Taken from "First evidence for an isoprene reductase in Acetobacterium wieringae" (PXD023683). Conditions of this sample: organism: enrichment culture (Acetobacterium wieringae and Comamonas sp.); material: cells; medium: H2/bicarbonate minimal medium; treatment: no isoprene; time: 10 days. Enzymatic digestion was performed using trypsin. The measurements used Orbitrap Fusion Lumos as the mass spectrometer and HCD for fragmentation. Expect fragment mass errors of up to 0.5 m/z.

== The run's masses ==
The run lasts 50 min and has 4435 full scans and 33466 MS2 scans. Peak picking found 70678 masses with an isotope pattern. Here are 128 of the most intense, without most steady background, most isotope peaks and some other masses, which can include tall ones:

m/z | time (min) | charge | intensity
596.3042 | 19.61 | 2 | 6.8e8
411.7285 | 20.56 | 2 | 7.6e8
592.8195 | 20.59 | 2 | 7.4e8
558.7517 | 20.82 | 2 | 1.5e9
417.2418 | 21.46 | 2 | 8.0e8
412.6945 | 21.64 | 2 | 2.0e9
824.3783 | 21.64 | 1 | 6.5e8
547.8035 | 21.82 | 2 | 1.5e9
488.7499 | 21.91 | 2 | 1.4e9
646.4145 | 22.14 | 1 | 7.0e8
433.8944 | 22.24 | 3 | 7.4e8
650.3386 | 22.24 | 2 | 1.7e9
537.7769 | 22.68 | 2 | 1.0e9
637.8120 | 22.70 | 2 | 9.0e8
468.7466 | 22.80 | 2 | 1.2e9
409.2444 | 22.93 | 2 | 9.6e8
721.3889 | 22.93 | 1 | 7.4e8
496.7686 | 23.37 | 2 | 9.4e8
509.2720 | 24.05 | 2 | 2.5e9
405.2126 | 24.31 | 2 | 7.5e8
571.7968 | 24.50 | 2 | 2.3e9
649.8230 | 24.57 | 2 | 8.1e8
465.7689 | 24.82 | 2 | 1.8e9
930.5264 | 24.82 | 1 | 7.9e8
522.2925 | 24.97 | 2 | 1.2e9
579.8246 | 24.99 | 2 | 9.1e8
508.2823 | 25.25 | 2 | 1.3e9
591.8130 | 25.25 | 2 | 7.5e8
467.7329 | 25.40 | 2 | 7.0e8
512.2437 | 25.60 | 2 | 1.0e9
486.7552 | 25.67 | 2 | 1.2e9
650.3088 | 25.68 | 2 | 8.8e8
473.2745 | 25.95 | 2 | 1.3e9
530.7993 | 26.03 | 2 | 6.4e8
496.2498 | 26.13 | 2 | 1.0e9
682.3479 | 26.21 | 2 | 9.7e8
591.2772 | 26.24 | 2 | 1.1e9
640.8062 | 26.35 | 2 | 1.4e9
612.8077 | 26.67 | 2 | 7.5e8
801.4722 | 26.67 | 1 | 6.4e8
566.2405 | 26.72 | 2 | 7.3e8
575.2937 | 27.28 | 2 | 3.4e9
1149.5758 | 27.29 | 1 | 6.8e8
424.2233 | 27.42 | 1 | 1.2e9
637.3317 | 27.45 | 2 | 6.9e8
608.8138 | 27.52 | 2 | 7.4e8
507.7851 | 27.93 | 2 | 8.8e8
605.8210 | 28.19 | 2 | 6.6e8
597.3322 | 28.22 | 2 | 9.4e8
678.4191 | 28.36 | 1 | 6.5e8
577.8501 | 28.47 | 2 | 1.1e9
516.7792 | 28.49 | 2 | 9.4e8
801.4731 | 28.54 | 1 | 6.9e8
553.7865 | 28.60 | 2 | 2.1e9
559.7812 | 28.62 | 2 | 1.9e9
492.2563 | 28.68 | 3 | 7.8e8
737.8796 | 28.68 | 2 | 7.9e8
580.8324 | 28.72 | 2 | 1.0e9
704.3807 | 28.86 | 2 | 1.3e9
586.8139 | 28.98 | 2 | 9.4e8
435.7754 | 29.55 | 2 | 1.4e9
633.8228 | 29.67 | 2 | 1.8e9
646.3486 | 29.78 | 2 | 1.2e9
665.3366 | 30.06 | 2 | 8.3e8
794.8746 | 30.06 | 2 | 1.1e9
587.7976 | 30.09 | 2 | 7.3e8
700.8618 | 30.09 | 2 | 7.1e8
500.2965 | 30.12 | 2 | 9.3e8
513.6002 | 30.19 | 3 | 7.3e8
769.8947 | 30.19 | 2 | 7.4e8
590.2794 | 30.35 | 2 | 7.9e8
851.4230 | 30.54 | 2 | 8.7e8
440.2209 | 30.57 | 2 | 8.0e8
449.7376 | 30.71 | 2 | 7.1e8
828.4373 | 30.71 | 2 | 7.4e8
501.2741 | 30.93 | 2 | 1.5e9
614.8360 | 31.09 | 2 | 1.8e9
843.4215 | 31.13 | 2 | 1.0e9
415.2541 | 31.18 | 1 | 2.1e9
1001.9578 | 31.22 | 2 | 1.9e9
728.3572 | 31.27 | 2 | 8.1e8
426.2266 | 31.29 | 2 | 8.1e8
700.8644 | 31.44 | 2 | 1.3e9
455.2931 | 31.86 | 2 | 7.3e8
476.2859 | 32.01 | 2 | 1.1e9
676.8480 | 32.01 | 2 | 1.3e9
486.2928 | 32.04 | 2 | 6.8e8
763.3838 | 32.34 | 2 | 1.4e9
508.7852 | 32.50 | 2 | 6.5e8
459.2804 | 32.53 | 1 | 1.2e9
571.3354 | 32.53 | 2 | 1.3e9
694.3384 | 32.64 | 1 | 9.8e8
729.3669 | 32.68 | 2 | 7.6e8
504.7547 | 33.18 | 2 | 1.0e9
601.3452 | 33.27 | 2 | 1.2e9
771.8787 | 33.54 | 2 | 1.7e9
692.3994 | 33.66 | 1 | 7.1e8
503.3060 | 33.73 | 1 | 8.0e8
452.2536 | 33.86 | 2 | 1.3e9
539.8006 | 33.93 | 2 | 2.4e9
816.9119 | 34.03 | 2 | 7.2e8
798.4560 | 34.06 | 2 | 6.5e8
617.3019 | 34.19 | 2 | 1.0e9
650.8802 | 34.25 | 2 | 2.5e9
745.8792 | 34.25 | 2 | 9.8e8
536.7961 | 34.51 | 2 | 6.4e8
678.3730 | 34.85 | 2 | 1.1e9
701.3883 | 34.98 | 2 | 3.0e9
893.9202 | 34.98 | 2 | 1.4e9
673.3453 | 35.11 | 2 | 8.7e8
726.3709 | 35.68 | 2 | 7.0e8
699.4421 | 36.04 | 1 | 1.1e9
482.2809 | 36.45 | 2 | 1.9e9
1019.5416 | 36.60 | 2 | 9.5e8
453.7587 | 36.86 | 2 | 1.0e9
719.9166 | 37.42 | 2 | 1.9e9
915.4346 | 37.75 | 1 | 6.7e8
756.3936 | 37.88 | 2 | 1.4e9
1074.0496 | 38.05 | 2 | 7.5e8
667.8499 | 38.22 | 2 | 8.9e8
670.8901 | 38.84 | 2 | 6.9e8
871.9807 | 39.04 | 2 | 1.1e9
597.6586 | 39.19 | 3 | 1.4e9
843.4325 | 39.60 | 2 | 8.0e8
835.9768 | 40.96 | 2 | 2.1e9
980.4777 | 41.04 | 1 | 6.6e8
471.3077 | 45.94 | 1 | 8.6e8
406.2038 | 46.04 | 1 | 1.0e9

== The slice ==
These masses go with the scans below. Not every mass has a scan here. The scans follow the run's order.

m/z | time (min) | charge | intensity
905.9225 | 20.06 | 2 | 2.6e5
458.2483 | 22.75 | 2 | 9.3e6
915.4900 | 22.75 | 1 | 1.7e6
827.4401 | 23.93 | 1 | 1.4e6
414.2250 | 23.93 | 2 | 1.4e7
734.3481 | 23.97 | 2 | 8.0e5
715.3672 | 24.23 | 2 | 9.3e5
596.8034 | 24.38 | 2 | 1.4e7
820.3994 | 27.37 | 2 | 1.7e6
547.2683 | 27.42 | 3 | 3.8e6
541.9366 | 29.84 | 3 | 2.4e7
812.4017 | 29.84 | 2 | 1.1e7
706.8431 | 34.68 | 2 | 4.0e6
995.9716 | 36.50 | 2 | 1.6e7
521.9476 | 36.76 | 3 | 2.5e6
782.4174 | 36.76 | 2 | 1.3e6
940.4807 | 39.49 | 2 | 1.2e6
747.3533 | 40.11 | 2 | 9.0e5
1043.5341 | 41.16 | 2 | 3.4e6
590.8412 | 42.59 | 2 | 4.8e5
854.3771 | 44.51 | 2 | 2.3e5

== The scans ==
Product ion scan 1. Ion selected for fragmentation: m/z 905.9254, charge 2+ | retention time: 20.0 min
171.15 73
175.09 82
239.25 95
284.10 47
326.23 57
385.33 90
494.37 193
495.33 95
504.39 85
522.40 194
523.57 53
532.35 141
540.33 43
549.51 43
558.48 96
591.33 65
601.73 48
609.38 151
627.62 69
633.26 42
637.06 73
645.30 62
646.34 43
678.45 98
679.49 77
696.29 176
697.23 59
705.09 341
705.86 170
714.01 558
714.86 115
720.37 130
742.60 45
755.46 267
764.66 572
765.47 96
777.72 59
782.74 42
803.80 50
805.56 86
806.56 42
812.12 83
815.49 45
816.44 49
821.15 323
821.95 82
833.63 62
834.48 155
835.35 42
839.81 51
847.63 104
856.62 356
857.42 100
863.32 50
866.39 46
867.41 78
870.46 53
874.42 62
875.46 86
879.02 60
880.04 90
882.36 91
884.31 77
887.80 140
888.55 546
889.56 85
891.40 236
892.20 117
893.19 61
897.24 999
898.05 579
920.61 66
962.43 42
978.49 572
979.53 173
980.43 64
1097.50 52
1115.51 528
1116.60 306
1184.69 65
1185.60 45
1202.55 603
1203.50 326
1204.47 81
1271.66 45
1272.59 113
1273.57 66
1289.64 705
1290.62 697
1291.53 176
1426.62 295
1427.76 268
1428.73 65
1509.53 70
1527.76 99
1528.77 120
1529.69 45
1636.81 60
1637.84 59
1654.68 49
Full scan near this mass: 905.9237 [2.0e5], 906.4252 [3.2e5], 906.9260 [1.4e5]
Matches: {"VALTHSSHSGNSTNNER": "99%"}
Identified fragments:
171.15	b2
175.09	y1
284.10	b3
385.33	b4
494.37	a5
504.39	b5-H2O
522.40	b5
523.57	b5 iso1
532.35	y4
558.48	y10^2
591.33	b6-H2O
601.73	y11^2
609.38	b6
633.26	y5
645.30	y12^2
678.45	b7-H2O
696.29	b7
697.23	b7 iso1
714.01	y13^2
720.37	y6
755.46	y14-H2O^2
764.66	y14^2
812.12	y15-H2O^2
815.49	b8-H2O
821.15	y15^2
834.48	y7
835.35	y7 iso1
847.63	y16-H2O^2
856.62	y16^2
874.42	y8-NH3
891.40	y8
897.24	precursor-H2O^2
920.61	b9
978.49	y9
979.53	y9 iso1
1097.50	y10-H2O
1115.51	y10
1116.60	y10 iso1
1202.55	y11
1203.50	y11 iso1
1271.66	y12-H2O
1272.59	y12-NH3
1273.57	y12-NH3 iso1
1289.64	y12
1290.62	y12 iso1
1426.62	y13
1427.76	y13 iso1
1527.76	y14
1636.81	b16
1637.84	b16 iso1

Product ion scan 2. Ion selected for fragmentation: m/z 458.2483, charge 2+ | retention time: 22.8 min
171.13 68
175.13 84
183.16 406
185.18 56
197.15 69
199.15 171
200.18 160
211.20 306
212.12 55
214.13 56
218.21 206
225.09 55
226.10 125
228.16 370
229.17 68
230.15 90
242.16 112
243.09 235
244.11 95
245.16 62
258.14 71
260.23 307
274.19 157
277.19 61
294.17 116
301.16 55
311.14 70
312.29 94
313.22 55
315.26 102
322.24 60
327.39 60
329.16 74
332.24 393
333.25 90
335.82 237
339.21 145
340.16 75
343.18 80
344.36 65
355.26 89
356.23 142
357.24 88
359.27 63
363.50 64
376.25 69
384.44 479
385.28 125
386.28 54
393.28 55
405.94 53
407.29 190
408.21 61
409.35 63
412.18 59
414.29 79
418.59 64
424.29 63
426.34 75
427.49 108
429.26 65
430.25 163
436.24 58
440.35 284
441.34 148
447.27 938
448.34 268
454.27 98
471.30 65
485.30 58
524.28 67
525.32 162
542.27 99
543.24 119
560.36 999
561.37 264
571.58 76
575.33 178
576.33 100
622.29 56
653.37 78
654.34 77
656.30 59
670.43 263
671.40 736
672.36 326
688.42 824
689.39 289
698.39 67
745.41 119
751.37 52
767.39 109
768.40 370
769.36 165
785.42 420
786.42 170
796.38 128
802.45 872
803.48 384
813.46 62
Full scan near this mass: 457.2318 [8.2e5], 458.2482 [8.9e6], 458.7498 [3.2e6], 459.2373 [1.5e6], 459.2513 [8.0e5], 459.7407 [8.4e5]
Matches: {"LNQLDNAK": "99%"}
Identified fragments:
211.20	b2-NH3
218.21	y2
228.16	b2
315.26	y3-NH3
332.24	y3
339.21	b3-NH3
356.23	b3
429.26	y4-H2O
430.25	y4-NH3
447.27	y4
448.34	y4 iso1
560.36	y5
561.37	y5 iso1
670.43	y6-H2O or a6
688.42	y6
689.39	y6 iso1
698.39	b6
751.37	b7-H2O
802.45	y7
803.48	y7 iso1

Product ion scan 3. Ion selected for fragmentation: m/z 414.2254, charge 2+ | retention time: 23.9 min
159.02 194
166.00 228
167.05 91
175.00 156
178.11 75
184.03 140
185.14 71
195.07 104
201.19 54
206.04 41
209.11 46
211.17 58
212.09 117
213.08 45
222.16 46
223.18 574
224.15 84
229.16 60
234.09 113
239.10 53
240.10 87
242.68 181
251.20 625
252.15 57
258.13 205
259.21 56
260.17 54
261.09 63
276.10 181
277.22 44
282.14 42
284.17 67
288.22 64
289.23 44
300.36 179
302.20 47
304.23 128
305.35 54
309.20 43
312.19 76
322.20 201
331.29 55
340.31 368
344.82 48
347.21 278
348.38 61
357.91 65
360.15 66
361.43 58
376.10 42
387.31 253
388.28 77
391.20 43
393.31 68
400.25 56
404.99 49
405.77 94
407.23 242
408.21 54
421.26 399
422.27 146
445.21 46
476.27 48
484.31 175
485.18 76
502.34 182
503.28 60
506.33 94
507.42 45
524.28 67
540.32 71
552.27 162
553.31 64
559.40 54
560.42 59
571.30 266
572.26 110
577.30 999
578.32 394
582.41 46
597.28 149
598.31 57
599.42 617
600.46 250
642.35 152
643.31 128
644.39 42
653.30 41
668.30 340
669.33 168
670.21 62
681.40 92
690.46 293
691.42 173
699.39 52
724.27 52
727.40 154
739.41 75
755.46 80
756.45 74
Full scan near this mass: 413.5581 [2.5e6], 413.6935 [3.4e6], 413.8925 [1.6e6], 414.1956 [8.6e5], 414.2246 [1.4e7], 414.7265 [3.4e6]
Matches: {"HLAVMEK": "99%"}
Identified fragments:
223.18	a2
251.20	b2
258.13	y2-H2O
276.10	y2
304.23	b3-H2O
322.20	b3
407.23	y3
408.21	y3 iso1
421.26	b4
422.27	b4 iso1
506.33	y4
552.27	b5
553.31	b5 iso1
577.30	y5
578.32	y5 iso1
681.40	b6
690.46	y6
691.42	y6 iso1

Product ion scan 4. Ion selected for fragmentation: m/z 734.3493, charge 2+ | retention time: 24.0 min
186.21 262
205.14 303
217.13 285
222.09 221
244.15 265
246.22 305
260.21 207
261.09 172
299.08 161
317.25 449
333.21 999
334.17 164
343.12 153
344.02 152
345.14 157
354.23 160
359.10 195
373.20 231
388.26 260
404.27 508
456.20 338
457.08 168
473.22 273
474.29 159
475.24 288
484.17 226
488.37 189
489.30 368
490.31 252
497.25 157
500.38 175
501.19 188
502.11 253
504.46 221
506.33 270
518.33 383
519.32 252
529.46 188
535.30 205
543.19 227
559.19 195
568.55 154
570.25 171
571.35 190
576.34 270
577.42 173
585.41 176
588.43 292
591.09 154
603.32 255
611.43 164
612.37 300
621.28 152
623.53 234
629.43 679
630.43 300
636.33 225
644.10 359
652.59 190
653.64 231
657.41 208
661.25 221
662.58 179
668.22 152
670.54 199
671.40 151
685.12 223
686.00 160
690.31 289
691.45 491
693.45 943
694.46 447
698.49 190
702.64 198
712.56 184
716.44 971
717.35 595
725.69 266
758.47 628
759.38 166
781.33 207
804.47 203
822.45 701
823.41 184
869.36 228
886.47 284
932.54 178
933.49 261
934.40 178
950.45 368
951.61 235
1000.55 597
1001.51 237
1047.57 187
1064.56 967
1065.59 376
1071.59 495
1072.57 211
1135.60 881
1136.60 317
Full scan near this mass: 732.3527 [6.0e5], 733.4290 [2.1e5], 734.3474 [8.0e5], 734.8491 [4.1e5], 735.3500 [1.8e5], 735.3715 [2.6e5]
Matches: {"FGQANQEGM(+15.99)TAAVK": "99%"}
Identified fragments:
205.14	b2
246.22	y2
317.25	y3
333.21	b3
388.26	y4
404.27	b4
489.30	y5
501.19	b5-NH3
518.33	b5
568.55	y11^2
636.33	y6
693.45	y7
694.46	y7 iso1
725.69	precursor-H2O^2
822.45	y8
823.41	y8 iso1
932.54	y9-H2O
933.49	y9-NH3
934.40	y9-NH3 iso1
950.45	y9
951.61	y9 iso1
1047.57	y10-NH3
1064.56	y10
1065.59	y10 iso1
1135.60	y11
1136.60	y11 iso1

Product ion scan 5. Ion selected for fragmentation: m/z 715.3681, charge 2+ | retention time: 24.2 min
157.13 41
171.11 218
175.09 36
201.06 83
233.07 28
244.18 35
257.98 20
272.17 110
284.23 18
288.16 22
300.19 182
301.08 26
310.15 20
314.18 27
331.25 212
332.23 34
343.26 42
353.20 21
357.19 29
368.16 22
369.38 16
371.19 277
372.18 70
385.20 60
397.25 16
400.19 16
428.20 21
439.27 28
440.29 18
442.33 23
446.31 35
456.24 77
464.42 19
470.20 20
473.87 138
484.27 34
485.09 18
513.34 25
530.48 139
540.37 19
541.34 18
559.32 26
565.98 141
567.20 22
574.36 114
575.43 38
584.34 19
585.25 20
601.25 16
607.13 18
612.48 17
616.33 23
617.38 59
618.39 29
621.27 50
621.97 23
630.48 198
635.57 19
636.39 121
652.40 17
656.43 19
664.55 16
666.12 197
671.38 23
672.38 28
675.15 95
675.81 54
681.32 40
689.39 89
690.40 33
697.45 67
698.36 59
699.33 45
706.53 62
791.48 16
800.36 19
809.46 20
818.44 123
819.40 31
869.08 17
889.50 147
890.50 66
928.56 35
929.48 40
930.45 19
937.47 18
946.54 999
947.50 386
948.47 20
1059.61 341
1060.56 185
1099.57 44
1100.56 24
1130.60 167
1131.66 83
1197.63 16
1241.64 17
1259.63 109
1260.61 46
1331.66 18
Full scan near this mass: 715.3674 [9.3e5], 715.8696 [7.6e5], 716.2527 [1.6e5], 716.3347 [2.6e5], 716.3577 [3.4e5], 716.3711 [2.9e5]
Matches: {"VAEAIGAEDKDGVR": "99%"}
Identified fragments:
157.13	y1-H2O
171.11	b2
175.09	y1
272.17	a3
300.19	b3
314.18	y3-NH3
331.25	y3
343.26	a4
353.20	b4-H2O
371.19	b4
372.18	b4 iso1
428.20	y4-H2O
446.31	y4
456.24	a5
473.87	y9^2
484.27	b5
513.34	a6
530.48	y10^2
565.98	y11^2
574.36	y5
575.43	y5 iso1
630.48	y12^2
666.12	y13^2
671.38	y6-H2O
672.38	y6-NH3
689.39	y6
690.40	y6 iso1
706.53	precursor-H2O^2
818.44	y7
819.40	y7 iso1
889.50	y8
890.50	y8 iso1
928.56	y9-H2O
929.48	y9-NH3
930.45	y9-NH3 iso1
946.54	y9
947.50	y9 iso1
1059.61	y10
1060.56	y10 iso1
1099.57	b11
1100.56	b11 iso1
1130.60	y11
1131.66	y11 iso1
1259.63	y12
1260.61	y12 iso1

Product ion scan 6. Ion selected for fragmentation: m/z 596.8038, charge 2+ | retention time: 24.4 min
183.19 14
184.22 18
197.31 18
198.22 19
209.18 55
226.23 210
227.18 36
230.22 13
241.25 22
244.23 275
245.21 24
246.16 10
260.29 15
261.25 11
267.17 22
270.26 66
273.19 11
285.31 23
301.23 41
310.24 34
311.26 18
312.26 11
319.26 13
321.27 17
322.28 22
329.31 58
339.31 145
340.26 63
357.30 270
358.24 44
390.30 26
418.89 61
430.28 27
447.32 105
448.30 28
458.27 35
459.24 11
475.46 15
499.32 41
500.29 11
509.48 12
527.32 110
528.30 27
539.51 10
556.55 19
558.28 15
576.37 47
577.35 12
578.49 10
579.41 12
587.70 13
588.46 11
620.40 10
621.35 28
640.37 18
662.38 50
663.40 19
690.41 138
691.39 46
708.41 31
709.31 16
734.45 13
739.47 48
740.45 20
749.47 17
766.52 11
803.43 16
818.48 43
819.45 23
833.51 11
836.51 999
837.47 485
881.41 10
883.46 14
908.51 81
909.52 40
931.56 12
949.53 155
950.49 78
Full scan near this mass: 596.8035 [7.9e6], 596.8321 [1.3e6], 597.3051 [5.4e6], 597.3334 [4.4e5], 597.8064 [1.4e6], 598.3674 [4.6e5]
Matches: {"DKIPYEHYK": "99%"}
Identified fragments:
226.23	b2-H2O
244.23	b2
310.24	y2
329.31	a3
339.31	b3-H2O
357.30	b3
358.24	b3 iso1
418.89	y6^2
430.28	y3-NH3
447.32	y3
448.30	y3 iso1
576.37	y4
577.35	y4 iso1
739.47	y5
740.45	y5 iso1
818.48	y6-H2O
836.51	y6
837.47	y6 iso1
949.53	y7
950.49	y7 iso1

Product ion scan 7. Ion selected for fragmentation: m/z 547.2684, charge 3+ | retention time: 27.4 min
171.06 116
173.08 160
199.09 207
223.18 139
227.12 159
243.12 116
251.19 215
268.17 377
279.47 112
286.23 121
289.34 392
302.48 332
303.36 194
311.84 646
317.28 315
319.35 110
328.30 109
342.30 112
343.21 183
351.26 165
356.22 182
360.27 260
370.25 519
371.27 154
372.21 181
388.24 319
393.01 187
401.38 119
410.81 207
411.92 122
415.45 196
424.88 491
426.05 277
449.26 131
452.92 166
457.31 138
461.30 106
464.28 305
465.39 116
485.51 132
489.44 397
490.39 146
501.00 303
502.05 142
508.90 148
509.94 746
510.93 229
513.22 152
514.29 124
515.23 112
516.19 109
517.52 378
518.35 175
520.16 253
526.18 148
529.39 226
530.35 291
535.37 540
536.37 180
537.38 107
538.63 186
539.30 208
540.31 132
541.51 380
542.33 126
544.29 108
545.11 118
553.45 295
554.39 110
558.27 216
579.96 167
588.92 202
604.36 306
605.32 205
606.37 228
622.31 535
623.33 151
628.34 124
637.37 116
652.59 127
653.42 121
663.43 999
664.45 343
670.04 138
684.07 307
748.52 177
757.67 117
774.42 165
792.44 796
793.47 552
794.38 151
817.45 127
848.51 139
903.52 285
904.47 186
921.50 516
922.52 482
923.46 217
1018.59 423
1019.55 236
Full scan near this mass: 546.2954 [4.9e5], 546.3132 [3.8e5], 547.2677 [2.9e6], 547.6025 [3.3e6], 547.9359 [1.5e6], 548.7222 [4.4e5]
Matches: {"HIHM(+15.99)SPEEGAAFGLK": "99%"}
Identified fragments:
223.18	a2
251.19	b2
268.17	b4^2 or y5^2
311.84	b5^2
317.28	y3
360.27	a3 or b6^2
370.25	b3-H2O
371.27	b3-H2O iso1
388.24	b3
424.88	b7^2
464.28	y4
465.39	y4 iso1
489.44	b8^2
509.94	y10^2
535.37	y5
536.37	y5 iso1
541.51	precursor-H2O^3
553.45	y11^2 or b10^2
588.92	b11^2
606.37	y6
622.31	b5
623.33	b5 iso1
663.43	y7
664.45	y7 iso1
792.44	y8
848.51	b7
921.50	y9
1018.59	y10
1019.55	y10 iso1

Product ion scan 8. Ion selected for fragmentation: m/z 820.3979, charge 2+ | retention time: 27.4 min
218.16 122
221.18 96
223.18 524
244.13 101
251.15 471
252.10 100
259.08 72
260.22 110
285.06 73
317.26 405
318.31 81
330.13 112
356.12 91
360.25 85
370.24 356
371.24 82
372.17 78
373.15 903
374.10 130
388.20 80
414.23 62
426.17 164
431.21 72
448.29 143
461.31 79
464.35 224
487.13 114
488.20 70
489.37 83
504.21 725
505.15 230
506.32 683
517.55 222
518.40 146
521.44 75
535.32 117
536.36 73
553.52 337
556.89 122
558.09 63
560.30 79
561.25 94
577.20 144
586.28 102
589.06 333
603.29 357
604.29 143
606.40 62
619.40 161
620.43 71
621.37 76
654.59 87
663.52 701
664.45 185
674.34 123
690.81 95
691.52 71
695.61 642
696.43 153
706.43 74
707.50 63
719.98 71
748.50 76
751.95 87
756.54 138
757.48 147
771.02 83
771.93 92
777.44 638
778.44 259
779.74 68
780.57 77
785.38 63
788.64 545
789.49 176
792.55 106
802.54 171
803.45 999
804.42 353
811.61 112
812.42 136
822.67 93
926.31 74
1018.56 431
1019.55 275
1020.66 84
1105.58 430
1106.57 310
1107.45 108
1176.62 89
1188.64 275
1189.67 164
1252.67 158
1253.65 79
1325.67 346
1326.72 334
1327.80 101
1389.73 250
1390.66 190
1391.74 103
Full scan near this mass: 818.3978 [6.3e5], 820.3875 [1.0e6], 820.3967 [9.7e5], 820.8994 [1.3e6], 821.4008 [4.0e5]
Same neutral mass as scan 7, in a different charge state and at about the same time. Shared peaks include that scan's b8^2, b11^2, y3, y4, y6, y7, y8 and y10.
Matches: {"HIHM(+15.99)SPEEGAAFGLK": "99%"}
Identified fragments:
223.18	a2
251.15	b2
260.22	y2
317.26	y3
360.25	a3
370.24	b3-H2O
371.24	b3-H2O iso1
388.20	b3
461.31	y9^2
464.35	y4
489.37	b8^2
535.32	b4 or y5
553.52	y11^2 or b10^2
589.06	b11^2
606.40	y6
663.52	y7
664.45	y7 iso1
691.52	a6
695.61	y13^2
751.95	y14^2
792.55	y8
811.61	precursor-H2O^2
1018.56	y10
1019.55	y10 iso1
1105.58	y11
1106.57	y11 iso1
1176.62	b11
1252.67	y12
1253.65	y12 iso1
1389.73	y13
1390.66	y13 iso1

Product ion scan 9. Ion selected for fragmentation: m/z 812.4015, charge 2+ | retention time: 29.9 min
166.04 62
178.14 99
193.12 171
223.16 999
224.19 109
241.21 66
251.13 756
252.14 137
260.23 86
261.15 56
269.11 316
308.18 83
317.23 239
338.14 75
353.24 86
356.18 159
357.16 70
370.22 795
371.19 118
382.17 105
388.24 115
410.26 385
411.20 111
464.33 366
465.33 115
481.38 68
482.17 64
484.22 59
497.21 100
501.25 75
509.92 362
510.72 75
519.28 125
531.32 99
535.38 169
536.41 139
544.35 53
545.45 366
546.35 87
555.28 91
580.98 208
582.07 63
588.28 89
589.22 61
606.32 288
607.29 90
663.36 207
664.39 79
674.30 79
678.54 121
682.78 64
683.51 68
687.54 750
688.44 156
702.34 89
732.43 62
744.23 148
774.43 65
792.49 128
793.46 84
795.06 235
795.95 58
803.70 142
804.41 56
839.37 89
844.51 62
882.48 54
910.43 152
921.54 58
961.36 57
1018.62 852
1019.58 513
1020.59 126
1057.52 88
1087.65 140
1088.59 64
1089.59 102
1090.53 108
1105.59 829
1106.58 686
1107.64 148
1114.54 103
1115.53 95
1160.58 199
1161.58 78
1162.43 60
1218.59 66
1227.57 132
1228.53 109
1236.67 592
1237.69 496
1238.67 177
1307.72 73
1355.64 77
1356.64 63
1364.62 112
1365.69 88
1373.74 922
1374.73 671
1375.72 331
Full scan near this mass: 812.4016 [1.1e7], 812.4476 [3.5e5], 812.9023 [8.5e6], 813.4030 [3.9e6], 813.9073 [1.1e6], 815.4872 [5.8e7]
Against scan 8, the neutral mass is about 15.99 Da lighter. Shared peaks include scan 8's b3, y2, y3, y4, y7, y8, y10 and y11. Shifted by that mass, divided by the ion's charge: scan 8's b11 to 1160.58, b11^2 to 580.98, y12 to 1236.67, y13 to 1373.74, y13^2 to 687.54.
Matches: {"HIHMSPEEGAAFGLK": "99%"}
Identified fragments:
223.16	a2
251.13	b2
260.23	y2
317.23	y3
370.22	b3-H2O
371.19	b3-H2O iso1
388.24	b3
464.33	y4
465.33	y4 iso1
501.25	b4-H2O
509.92	y10^2 or b9^2
519.28	b4
535.38	y5
544.35	y11-H2O^2
545.45	b10^2
580.98	b11^2
588.28	b5-H2O
606.32	b5 or y6
663.36	y7
664.39	y7 iso1
687.54	y13^2
774.43	y8-H2O
792.49	y8
793.46	y8 iso1
803.70	precursor-H2O^2
921.54	y9
961.36	b8
1018.62	y10
1019.58	y10 iso1
1089.59	b10
1105.59	y11
1106.58	y11 iso1
1160.58	b11
1161.58	b11 iso1
1218.59	y12-H2O
1236.67	y12
1237.69	y12 iso1
1307.72	b12
1355.64	y13-H2O
1364.62	b13
1365.69	b13 iso1
1373.74	y13
1374.73	y13 iso1

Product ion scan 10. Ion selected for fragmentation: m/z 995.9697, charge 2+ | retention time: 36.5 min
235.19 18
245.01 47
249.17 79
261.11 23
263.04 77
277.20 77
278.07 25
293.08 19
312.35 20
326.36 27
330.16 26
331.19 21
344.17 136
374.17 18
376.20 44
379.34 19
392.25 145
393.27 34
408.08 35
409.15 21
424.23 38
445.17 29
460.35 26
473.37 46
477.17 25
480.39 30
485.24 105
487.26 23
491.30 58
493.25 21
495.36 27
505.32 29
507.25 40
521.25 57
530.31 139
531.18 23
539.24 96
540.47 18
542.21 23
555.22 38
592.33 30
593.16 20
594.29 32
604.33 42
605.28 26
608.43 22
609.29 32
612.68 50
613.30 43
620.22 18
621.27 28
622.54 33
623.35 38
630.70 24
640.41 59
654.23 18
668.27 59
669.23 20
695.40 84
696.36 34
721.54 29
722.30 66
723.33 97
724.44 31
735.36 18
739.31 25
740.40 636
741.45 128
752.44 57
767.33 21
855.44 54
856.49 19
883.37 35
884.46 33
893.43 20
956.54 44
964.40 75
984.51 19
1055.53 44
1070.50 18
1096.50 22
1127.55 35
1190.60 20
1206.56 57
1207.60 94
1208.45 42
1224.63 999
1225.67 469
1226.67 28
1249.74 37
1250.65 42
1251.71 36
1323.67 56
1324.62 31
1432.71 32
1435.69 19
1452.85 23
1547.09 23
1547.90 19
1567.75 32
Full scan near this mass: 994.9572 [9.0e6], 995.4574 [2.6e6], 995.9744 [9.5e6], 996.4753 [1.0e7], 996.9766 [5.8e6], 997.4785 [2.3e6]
Matches: {"YLFDEVPGNTDPLGPDNK": "99%"}
Identified fragments:
249.17	a2
261.11	y2
277.20	b2
376.20	y3
424.23	b3
473.37	y4
521.25	b4-H2O
530.31	y5
531.18	y5 iso1
539.24	b4
668.27	b5
669.23	b5 iso1
723.33	y7-NH3
724.44	y7-NH3 iso1
739.31	a6
740.40	y7
741.45	y7 iso1
767.33	b6
855.44	y8
856.49	y8 iso1
956.54	y9
1127.55	y11
1206.56	y12-H2O
1207.60	y12-NH3
1208.45	y12-NH3 iso1
1224.63	y12
1225.67	y12 iso1
1323.67	y13
1324.62	y13 iso1
1435.69	y14-NH3
1452.85	y14
1567.75	y15

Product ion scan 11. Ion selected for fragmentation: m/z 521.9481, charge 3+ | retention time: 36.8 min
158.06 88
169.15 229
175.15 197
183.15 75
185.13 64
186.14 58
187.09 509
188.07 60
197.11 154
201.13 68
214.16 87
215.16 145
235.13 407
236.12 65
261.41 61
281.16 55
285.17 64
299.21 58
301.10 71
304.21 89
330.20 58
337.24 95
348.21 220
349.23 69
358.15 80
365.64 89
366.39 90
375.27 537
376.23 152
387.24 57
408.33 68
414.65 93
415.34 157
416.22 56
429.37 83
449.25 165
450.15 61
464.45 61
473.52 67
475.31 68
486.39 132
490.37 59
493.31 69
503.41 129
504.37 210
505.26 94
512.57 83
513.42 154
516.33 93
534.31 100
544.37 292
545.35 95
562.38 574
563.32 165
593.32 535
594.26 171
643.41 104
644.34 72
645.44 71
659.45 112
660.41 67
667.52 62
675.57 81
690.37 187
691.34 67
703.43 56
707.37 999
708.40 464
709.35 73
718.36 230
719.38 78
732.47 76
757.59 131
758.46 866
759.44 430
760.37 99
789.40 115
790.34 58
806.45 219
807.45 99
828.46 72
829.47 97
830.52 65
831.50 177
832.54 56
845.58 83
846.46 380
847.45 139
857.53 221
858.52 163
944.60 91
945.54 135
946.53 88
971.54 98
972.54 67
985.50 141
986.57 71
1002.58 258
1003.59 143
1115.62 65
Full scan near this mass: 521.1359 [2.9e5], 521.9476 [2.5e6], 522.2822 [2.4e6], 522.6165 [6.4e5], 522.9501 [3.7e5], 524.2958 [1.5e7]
Matches: {"DVPHLPVVNAFAER": "99%"}
Identified fragments:
175.15	y1
187.09	a2
197.11	b2-H2O
215.16	b2
304.21	y2
330.20	b6^2
375.27	y3
376.23	y3 iso1
429.37	b8^2
449.25	b4
450.15	b4 iso1
486.39	b9^2
534.31	a5
544.37	b5-H2O
545.35	b5-H2O iso1
562.38	b5
563.32	b5 iso1
593.32	y5
594.26	y5 iso1
659.45	b6
675.57	y12^2
690.37	y6-NH3
691.34	y6-NH3 iso1
707.37	y6
708.40	y6 iso1
758.46	b7
759.44	b7 iso1
789.40	y7-NH3
790.34	y7-NH3 iso1
806.45	y7
807.45	y7 iso1
857.53	b8
971.54	b9
972.54	b9 iso1
985.50	y9-NH3
986.57	y9-NH3 iso1
1002.58	y9
1003.59	y9 iso1
1115.62	y10

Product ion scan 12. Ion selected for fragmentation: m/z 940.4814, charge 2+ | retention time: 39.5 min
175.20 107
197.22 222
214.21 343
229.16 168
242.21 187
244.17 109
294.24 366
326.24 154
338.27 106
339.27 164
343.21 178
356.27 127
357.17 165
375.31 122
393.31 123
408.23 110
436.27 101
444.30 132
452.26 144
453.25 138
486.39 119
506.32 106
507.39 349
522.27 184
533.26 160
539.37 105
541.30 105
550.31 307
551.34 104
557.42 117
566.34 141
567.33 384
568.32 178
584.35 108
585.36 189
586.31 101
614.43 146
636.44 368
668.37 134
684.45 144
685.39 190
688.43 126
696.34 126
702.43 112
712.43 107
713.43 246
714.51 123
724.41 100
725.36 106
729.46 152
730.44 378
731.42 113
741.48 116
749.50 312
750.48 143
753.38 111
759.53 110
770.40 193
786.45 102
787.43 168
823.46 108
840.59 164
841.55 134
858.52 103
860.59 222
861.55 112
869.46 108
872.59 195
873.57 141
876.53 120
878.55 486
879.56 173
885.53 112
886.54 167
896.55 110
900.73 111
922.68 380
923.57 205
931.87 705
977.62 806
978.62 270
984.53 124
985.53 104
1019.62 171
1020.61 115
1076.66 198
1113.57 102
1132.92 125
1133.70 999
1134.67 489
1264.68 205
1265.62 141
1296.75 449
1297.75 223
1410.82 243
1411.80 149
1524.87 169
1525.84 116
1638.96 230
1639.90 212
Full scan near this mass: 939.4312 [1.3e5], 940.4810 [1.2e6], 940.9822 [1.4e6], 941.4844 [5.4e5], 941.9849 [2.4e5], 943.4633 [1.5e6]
Matches: {"QLNNNYGVVEIENVFK": "99%"}
Identified fragments:
214.21	a2
242.21	b2
294.24	y2
338.27	b3-H2O
339.27	b3-NH3
356.27	b3
375.31	y3-H2O
393.31	y3
452.26	b4-H2O
507.39	y4
566.34	b5-H2O
567.33	b5-NH3 or y10^2
584.35	b5
636.44	y5
729.46	b6-H2O
730.44	b6-NH3
731.42	b6-NH3 iso1
749.50	y6
750.48	y6 iso1
786.45	b7-H2O
787.43	b7-NH3
876.53	y15^2
878.55	y7
879.56	y7 iso1
885.53	b8-H2O
886.54	b8-NH3
931.87	precursor-H2O^2
977.62	y8
978.62	y8 iso1
984.53	b9-H2O
1076.66	y9
1113.57	b10-H2O
1133.70	y10
1134.67	y10 iso1
1296.75	y11
1297.75	y11 iso1
1410.82	y12
1411.80	y12 iso1
1524.87	y13
1525.84	y13 iso1
1638.96	y14
1639.90	y14 iso1

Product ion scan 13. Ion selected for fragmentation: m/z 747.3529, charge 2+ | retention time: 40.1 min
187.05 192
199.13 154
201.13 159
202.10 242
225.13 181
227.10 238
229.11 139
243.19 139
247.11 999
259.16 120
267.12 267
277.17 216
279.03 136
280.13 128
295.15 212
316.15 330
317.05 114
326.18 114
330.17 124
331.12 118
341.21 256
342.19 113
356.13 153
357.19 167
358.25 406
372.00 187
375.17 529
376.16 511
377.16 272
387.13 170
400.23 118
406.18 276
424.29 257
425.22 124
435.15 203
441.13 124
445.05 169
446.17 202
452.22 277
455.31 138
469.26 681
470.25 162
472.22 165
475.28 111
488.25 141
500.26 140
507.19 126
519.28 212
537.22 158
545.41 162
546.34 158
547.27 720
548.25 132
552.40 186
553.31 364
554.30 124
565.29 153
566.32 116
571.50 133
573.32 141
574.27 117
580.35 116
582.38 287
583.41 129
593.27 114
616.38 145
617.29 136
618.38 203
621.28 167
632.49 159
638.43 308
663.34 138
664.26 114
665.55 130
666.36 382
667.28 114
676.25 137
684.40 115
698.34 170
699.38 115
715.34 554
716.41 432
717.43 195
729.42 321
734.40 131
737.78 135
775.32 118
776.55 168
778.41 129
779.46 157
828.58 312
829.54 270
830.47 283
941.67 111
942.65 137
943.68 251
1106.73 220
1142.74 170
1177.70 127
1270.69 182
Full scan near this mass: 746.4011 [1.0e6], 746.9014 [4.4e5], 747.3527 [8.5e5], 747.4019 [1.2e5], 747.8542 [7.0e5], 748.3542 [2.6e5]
Matches: {"FFEEILPENQPM": "99%"}
Identified fragments:
229.11	y2-H2O
247.11	y2
267.12	a2
277.17	b2-H2O
295.15	b2
357.19	y3-H2O
375.17	y3
406.18	b3-H2O
424.29	b3
472.22	y4-NH3
553.31	b4
554.30	b4 iso1
618.38	y5
666.36	b5
667.28	b5 iso1
698.34	y6-NH3
715.34	y6
779.46	b6
828.58	y7

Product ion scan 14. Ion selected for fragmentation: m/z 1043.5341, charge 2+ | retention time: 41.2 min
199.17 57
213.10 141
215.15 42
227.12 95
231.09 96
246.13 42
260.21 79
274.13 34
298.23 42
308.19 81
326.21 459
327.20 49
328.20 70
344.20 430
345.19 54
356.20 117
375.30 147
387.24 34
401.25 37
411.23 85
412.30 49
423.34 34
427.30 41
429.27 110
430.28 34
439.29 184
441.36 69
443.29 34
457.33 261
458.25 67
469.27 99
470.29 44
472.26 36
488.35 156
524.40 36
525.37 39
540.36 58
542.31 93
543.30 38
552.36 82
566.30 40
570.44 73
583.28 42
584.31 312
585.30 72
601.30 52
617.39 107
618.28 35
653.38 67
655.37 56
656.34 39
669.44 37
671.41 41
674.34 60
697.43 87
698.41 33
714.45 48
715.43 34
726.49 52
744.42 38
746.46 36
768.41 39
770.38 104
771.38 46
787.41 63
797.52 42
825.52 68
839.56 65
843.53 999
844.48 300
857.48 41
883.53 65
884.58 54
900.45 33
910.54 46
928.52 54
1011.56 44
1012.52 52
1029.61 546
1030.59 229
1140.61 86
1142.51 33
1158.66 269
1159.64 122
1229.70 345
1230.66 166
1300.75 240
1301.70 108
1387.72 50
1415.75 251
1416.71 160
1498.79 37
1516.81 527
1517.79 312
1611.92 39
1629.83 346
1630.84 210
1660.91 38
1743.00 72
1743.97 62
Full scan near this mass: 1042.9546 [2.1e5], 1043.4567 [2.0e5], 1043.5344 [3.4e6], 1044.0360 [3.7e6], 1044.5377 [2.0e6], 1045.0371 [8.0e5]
Matches: {"ETIILTDAAEWPEEIDLK": "99%"}
Identified fragments:
213.10	b2-H2O
231.09	b2
260.21	y2
326.21	b3-H2O
344.20	b3
375.30	y3
429.27	a4
439.29	b4-H2O
457.33	b4
458.25	b4 iso1
488.35	y4
542.31	a5
552.36	b5-H2O
570.44	b5
617.39	y5
618.28	y5 iso1
653.38	b6-H2O
671.41	b6
746.46	y6
768.41	b7-H2O
825.52	y7-H2O
839.56	b8-H2O
843.53	y7
844.48	y7 iso1
857.48	b8
910.54	b9-H2O
1011.56	y8-H2O
1012.52	y8-NH3
1029.61	y8
1030.59	y8 iso1
1140.61	y9-H2O
1158.66	y9
1159.64	y9 iso1
1229.70	y10
1230.66	y10 iso1
1300.75	y11
1301.70	y11 iso1
1415.75	y12
1416.71	y12 iso1
1498.79	y13-H2O
1516.81	y13
1517.79	y13 iso1
1611.92	y14-H2O
1629.83	y14
1630.84	y14 iso1
1743.00	y15
1743.97	y15 iso1

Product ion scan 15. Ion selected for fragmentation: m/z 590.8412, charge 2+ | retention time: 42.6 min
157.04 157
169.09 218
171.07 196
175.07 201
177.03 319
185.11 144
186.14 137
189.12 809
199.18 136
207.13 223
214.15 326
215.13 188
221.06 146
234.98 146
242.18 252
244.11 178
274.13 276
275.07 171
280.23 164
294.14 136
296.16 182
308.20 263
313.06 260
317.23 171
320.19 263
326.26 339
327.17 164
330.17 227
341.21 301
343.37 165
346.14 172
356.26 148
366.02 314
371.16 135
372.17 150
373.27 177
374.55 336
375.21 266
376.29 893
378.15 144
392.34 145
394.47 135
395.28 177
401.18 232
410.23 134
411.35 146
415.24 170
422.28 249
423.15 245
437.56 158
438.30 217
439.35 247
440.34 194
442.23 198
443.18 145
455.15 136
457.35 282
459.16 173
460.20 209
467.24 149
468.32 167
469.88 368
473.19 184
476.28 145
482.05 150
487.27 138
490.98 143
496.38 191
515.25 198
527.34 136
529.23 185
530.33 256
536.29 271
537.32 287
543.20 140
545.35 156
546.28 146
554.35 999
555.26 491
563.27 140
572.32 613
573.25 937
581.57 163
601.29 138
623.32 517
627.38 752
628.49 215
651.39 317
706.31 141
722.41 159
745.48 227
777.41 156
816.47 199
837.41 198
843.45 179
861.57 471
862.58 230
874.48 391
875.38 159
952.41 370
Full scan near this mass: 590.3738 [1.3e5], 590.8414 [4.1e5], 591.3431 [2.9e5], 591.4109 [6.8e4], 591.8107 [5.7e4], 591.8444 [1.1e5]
Matches: {"QIVVNPPLMGL": "99%"}
Identified fragments:
189.12	y2
214.15	a2
242.18	b2
320.19	y3
341.21	b3
415.24	y4-H2O
422.28	b4-H2O
440.34	b4
530.33	y5
537.32	b5-NH3
554.35	b5
555.26	b5 iso1
627.38	y6
628.49	y6 iso1
651.39	b6
861.57	b8
862.58	b8 iso1

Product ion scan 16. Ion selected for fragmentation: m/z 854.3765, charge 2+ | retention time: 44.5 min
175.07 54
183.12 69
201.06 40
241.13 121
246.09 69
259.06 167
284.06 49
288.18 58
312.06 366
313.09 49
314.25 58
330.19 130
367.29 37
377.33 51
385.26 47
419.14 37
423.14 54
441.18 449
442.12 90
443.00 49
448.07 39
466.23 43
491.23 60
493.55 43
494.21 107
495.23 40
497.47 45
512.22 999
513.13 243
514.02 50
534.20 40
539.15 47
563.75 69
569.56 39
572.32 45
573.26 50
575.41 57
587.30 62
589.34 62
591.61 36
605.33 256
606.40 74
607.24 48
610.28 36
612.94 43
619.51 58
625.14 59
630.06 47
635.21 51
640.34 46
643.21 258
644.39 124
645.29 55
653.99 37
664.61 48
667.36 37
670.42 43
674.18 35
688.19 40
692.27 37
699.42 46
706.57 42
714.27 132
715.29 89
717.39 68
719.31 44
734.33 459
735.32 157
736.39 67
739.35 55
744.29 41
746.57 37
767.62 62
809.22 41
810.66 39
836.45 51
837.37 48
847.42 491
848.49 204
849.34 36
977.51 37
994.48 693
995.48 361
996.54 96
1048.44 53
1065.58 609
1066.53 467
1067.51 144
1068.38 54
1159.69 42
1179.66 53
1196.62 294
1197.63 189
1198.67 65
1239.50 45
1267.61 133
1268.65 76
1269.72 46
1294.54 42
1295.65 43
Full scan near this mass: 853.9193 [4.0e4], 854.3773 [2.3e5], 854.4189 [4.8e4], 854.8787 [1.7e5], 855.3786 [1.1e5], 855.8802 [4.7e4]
Matches: {"(-17.03)-QAEEAMAFIENNMAR": "99%"}
Identified fragments:
175.07	y1
183.12	b2
246.09	y2
284.06	a3
312.06	b3
377.33	y3
423.14	b4-H2O
441.18	b4
442.12	b4 iso1
491.23	y4
494.21	b5-H2O
512.22	b5
513.13	b5 iso1
587.30	y5-H2O
605.33	y5
606.40	y5 iso1
643.21	b6
644.39	b6 iso1
714.27	b7
717.39	y6-NH3
734.33	y6
735.32	y6 iso1
847.42	y7
848.49	y7 iso1
977.51	y8-NH3
994.48	y8
995.48	y8 iso1
1065.58	y9
1066.53	y9 iso1
1196.62	y10
1197.63	y10 iso1
1267.61	y11
1268.65	y11 iso1

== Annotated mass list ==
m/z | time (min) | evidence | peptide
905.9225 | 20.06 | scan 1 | VALTHSSHSGNSTNNER
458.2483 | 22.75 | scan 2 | LNQLDNAK
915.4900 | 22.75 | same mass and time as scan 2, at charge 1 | LNQLDNAK
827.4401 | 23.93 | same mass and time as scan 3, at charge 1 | HLAVMEK
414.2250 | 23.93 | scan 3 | HLAVMEK
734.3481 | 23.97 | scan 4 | FGQANQEGM(+15.99)TAAVK
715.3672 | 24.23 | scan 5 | VAEAIGAEDKDGVR
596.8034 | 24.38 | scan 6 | DKIPYEHYK
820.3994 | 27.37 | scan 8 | HIHM(+15.99)SPEEGAAFGLK
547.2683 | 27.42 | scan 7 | HIHM(+15.99)SPEEGAAFGLK
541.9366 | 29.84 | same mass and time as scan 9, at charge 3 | HIHMSPEEGAAFGLK
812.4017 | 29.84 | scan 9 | HIHMSPEEGAAFGLK
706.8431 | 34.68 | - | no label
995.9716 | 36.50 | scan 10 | YLFDEVPGNTDPLGPDNK
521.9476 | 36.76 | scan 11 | DVPHLPVVNAFAER
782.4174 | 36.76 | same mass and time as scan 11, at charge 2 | DVPHLPVVNAFAER
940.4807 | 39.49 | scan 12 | QLNNNYGVVEIENVFK
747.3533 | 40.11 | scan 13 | FFEEILPENQPM
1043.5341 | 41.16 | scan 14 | ETIILTDAAEWPEEIDLK
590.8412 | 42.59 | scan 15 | QIVVNPPLMGL
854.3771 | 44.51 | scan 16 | (-17.03)-QAEEAMAFIENNMAR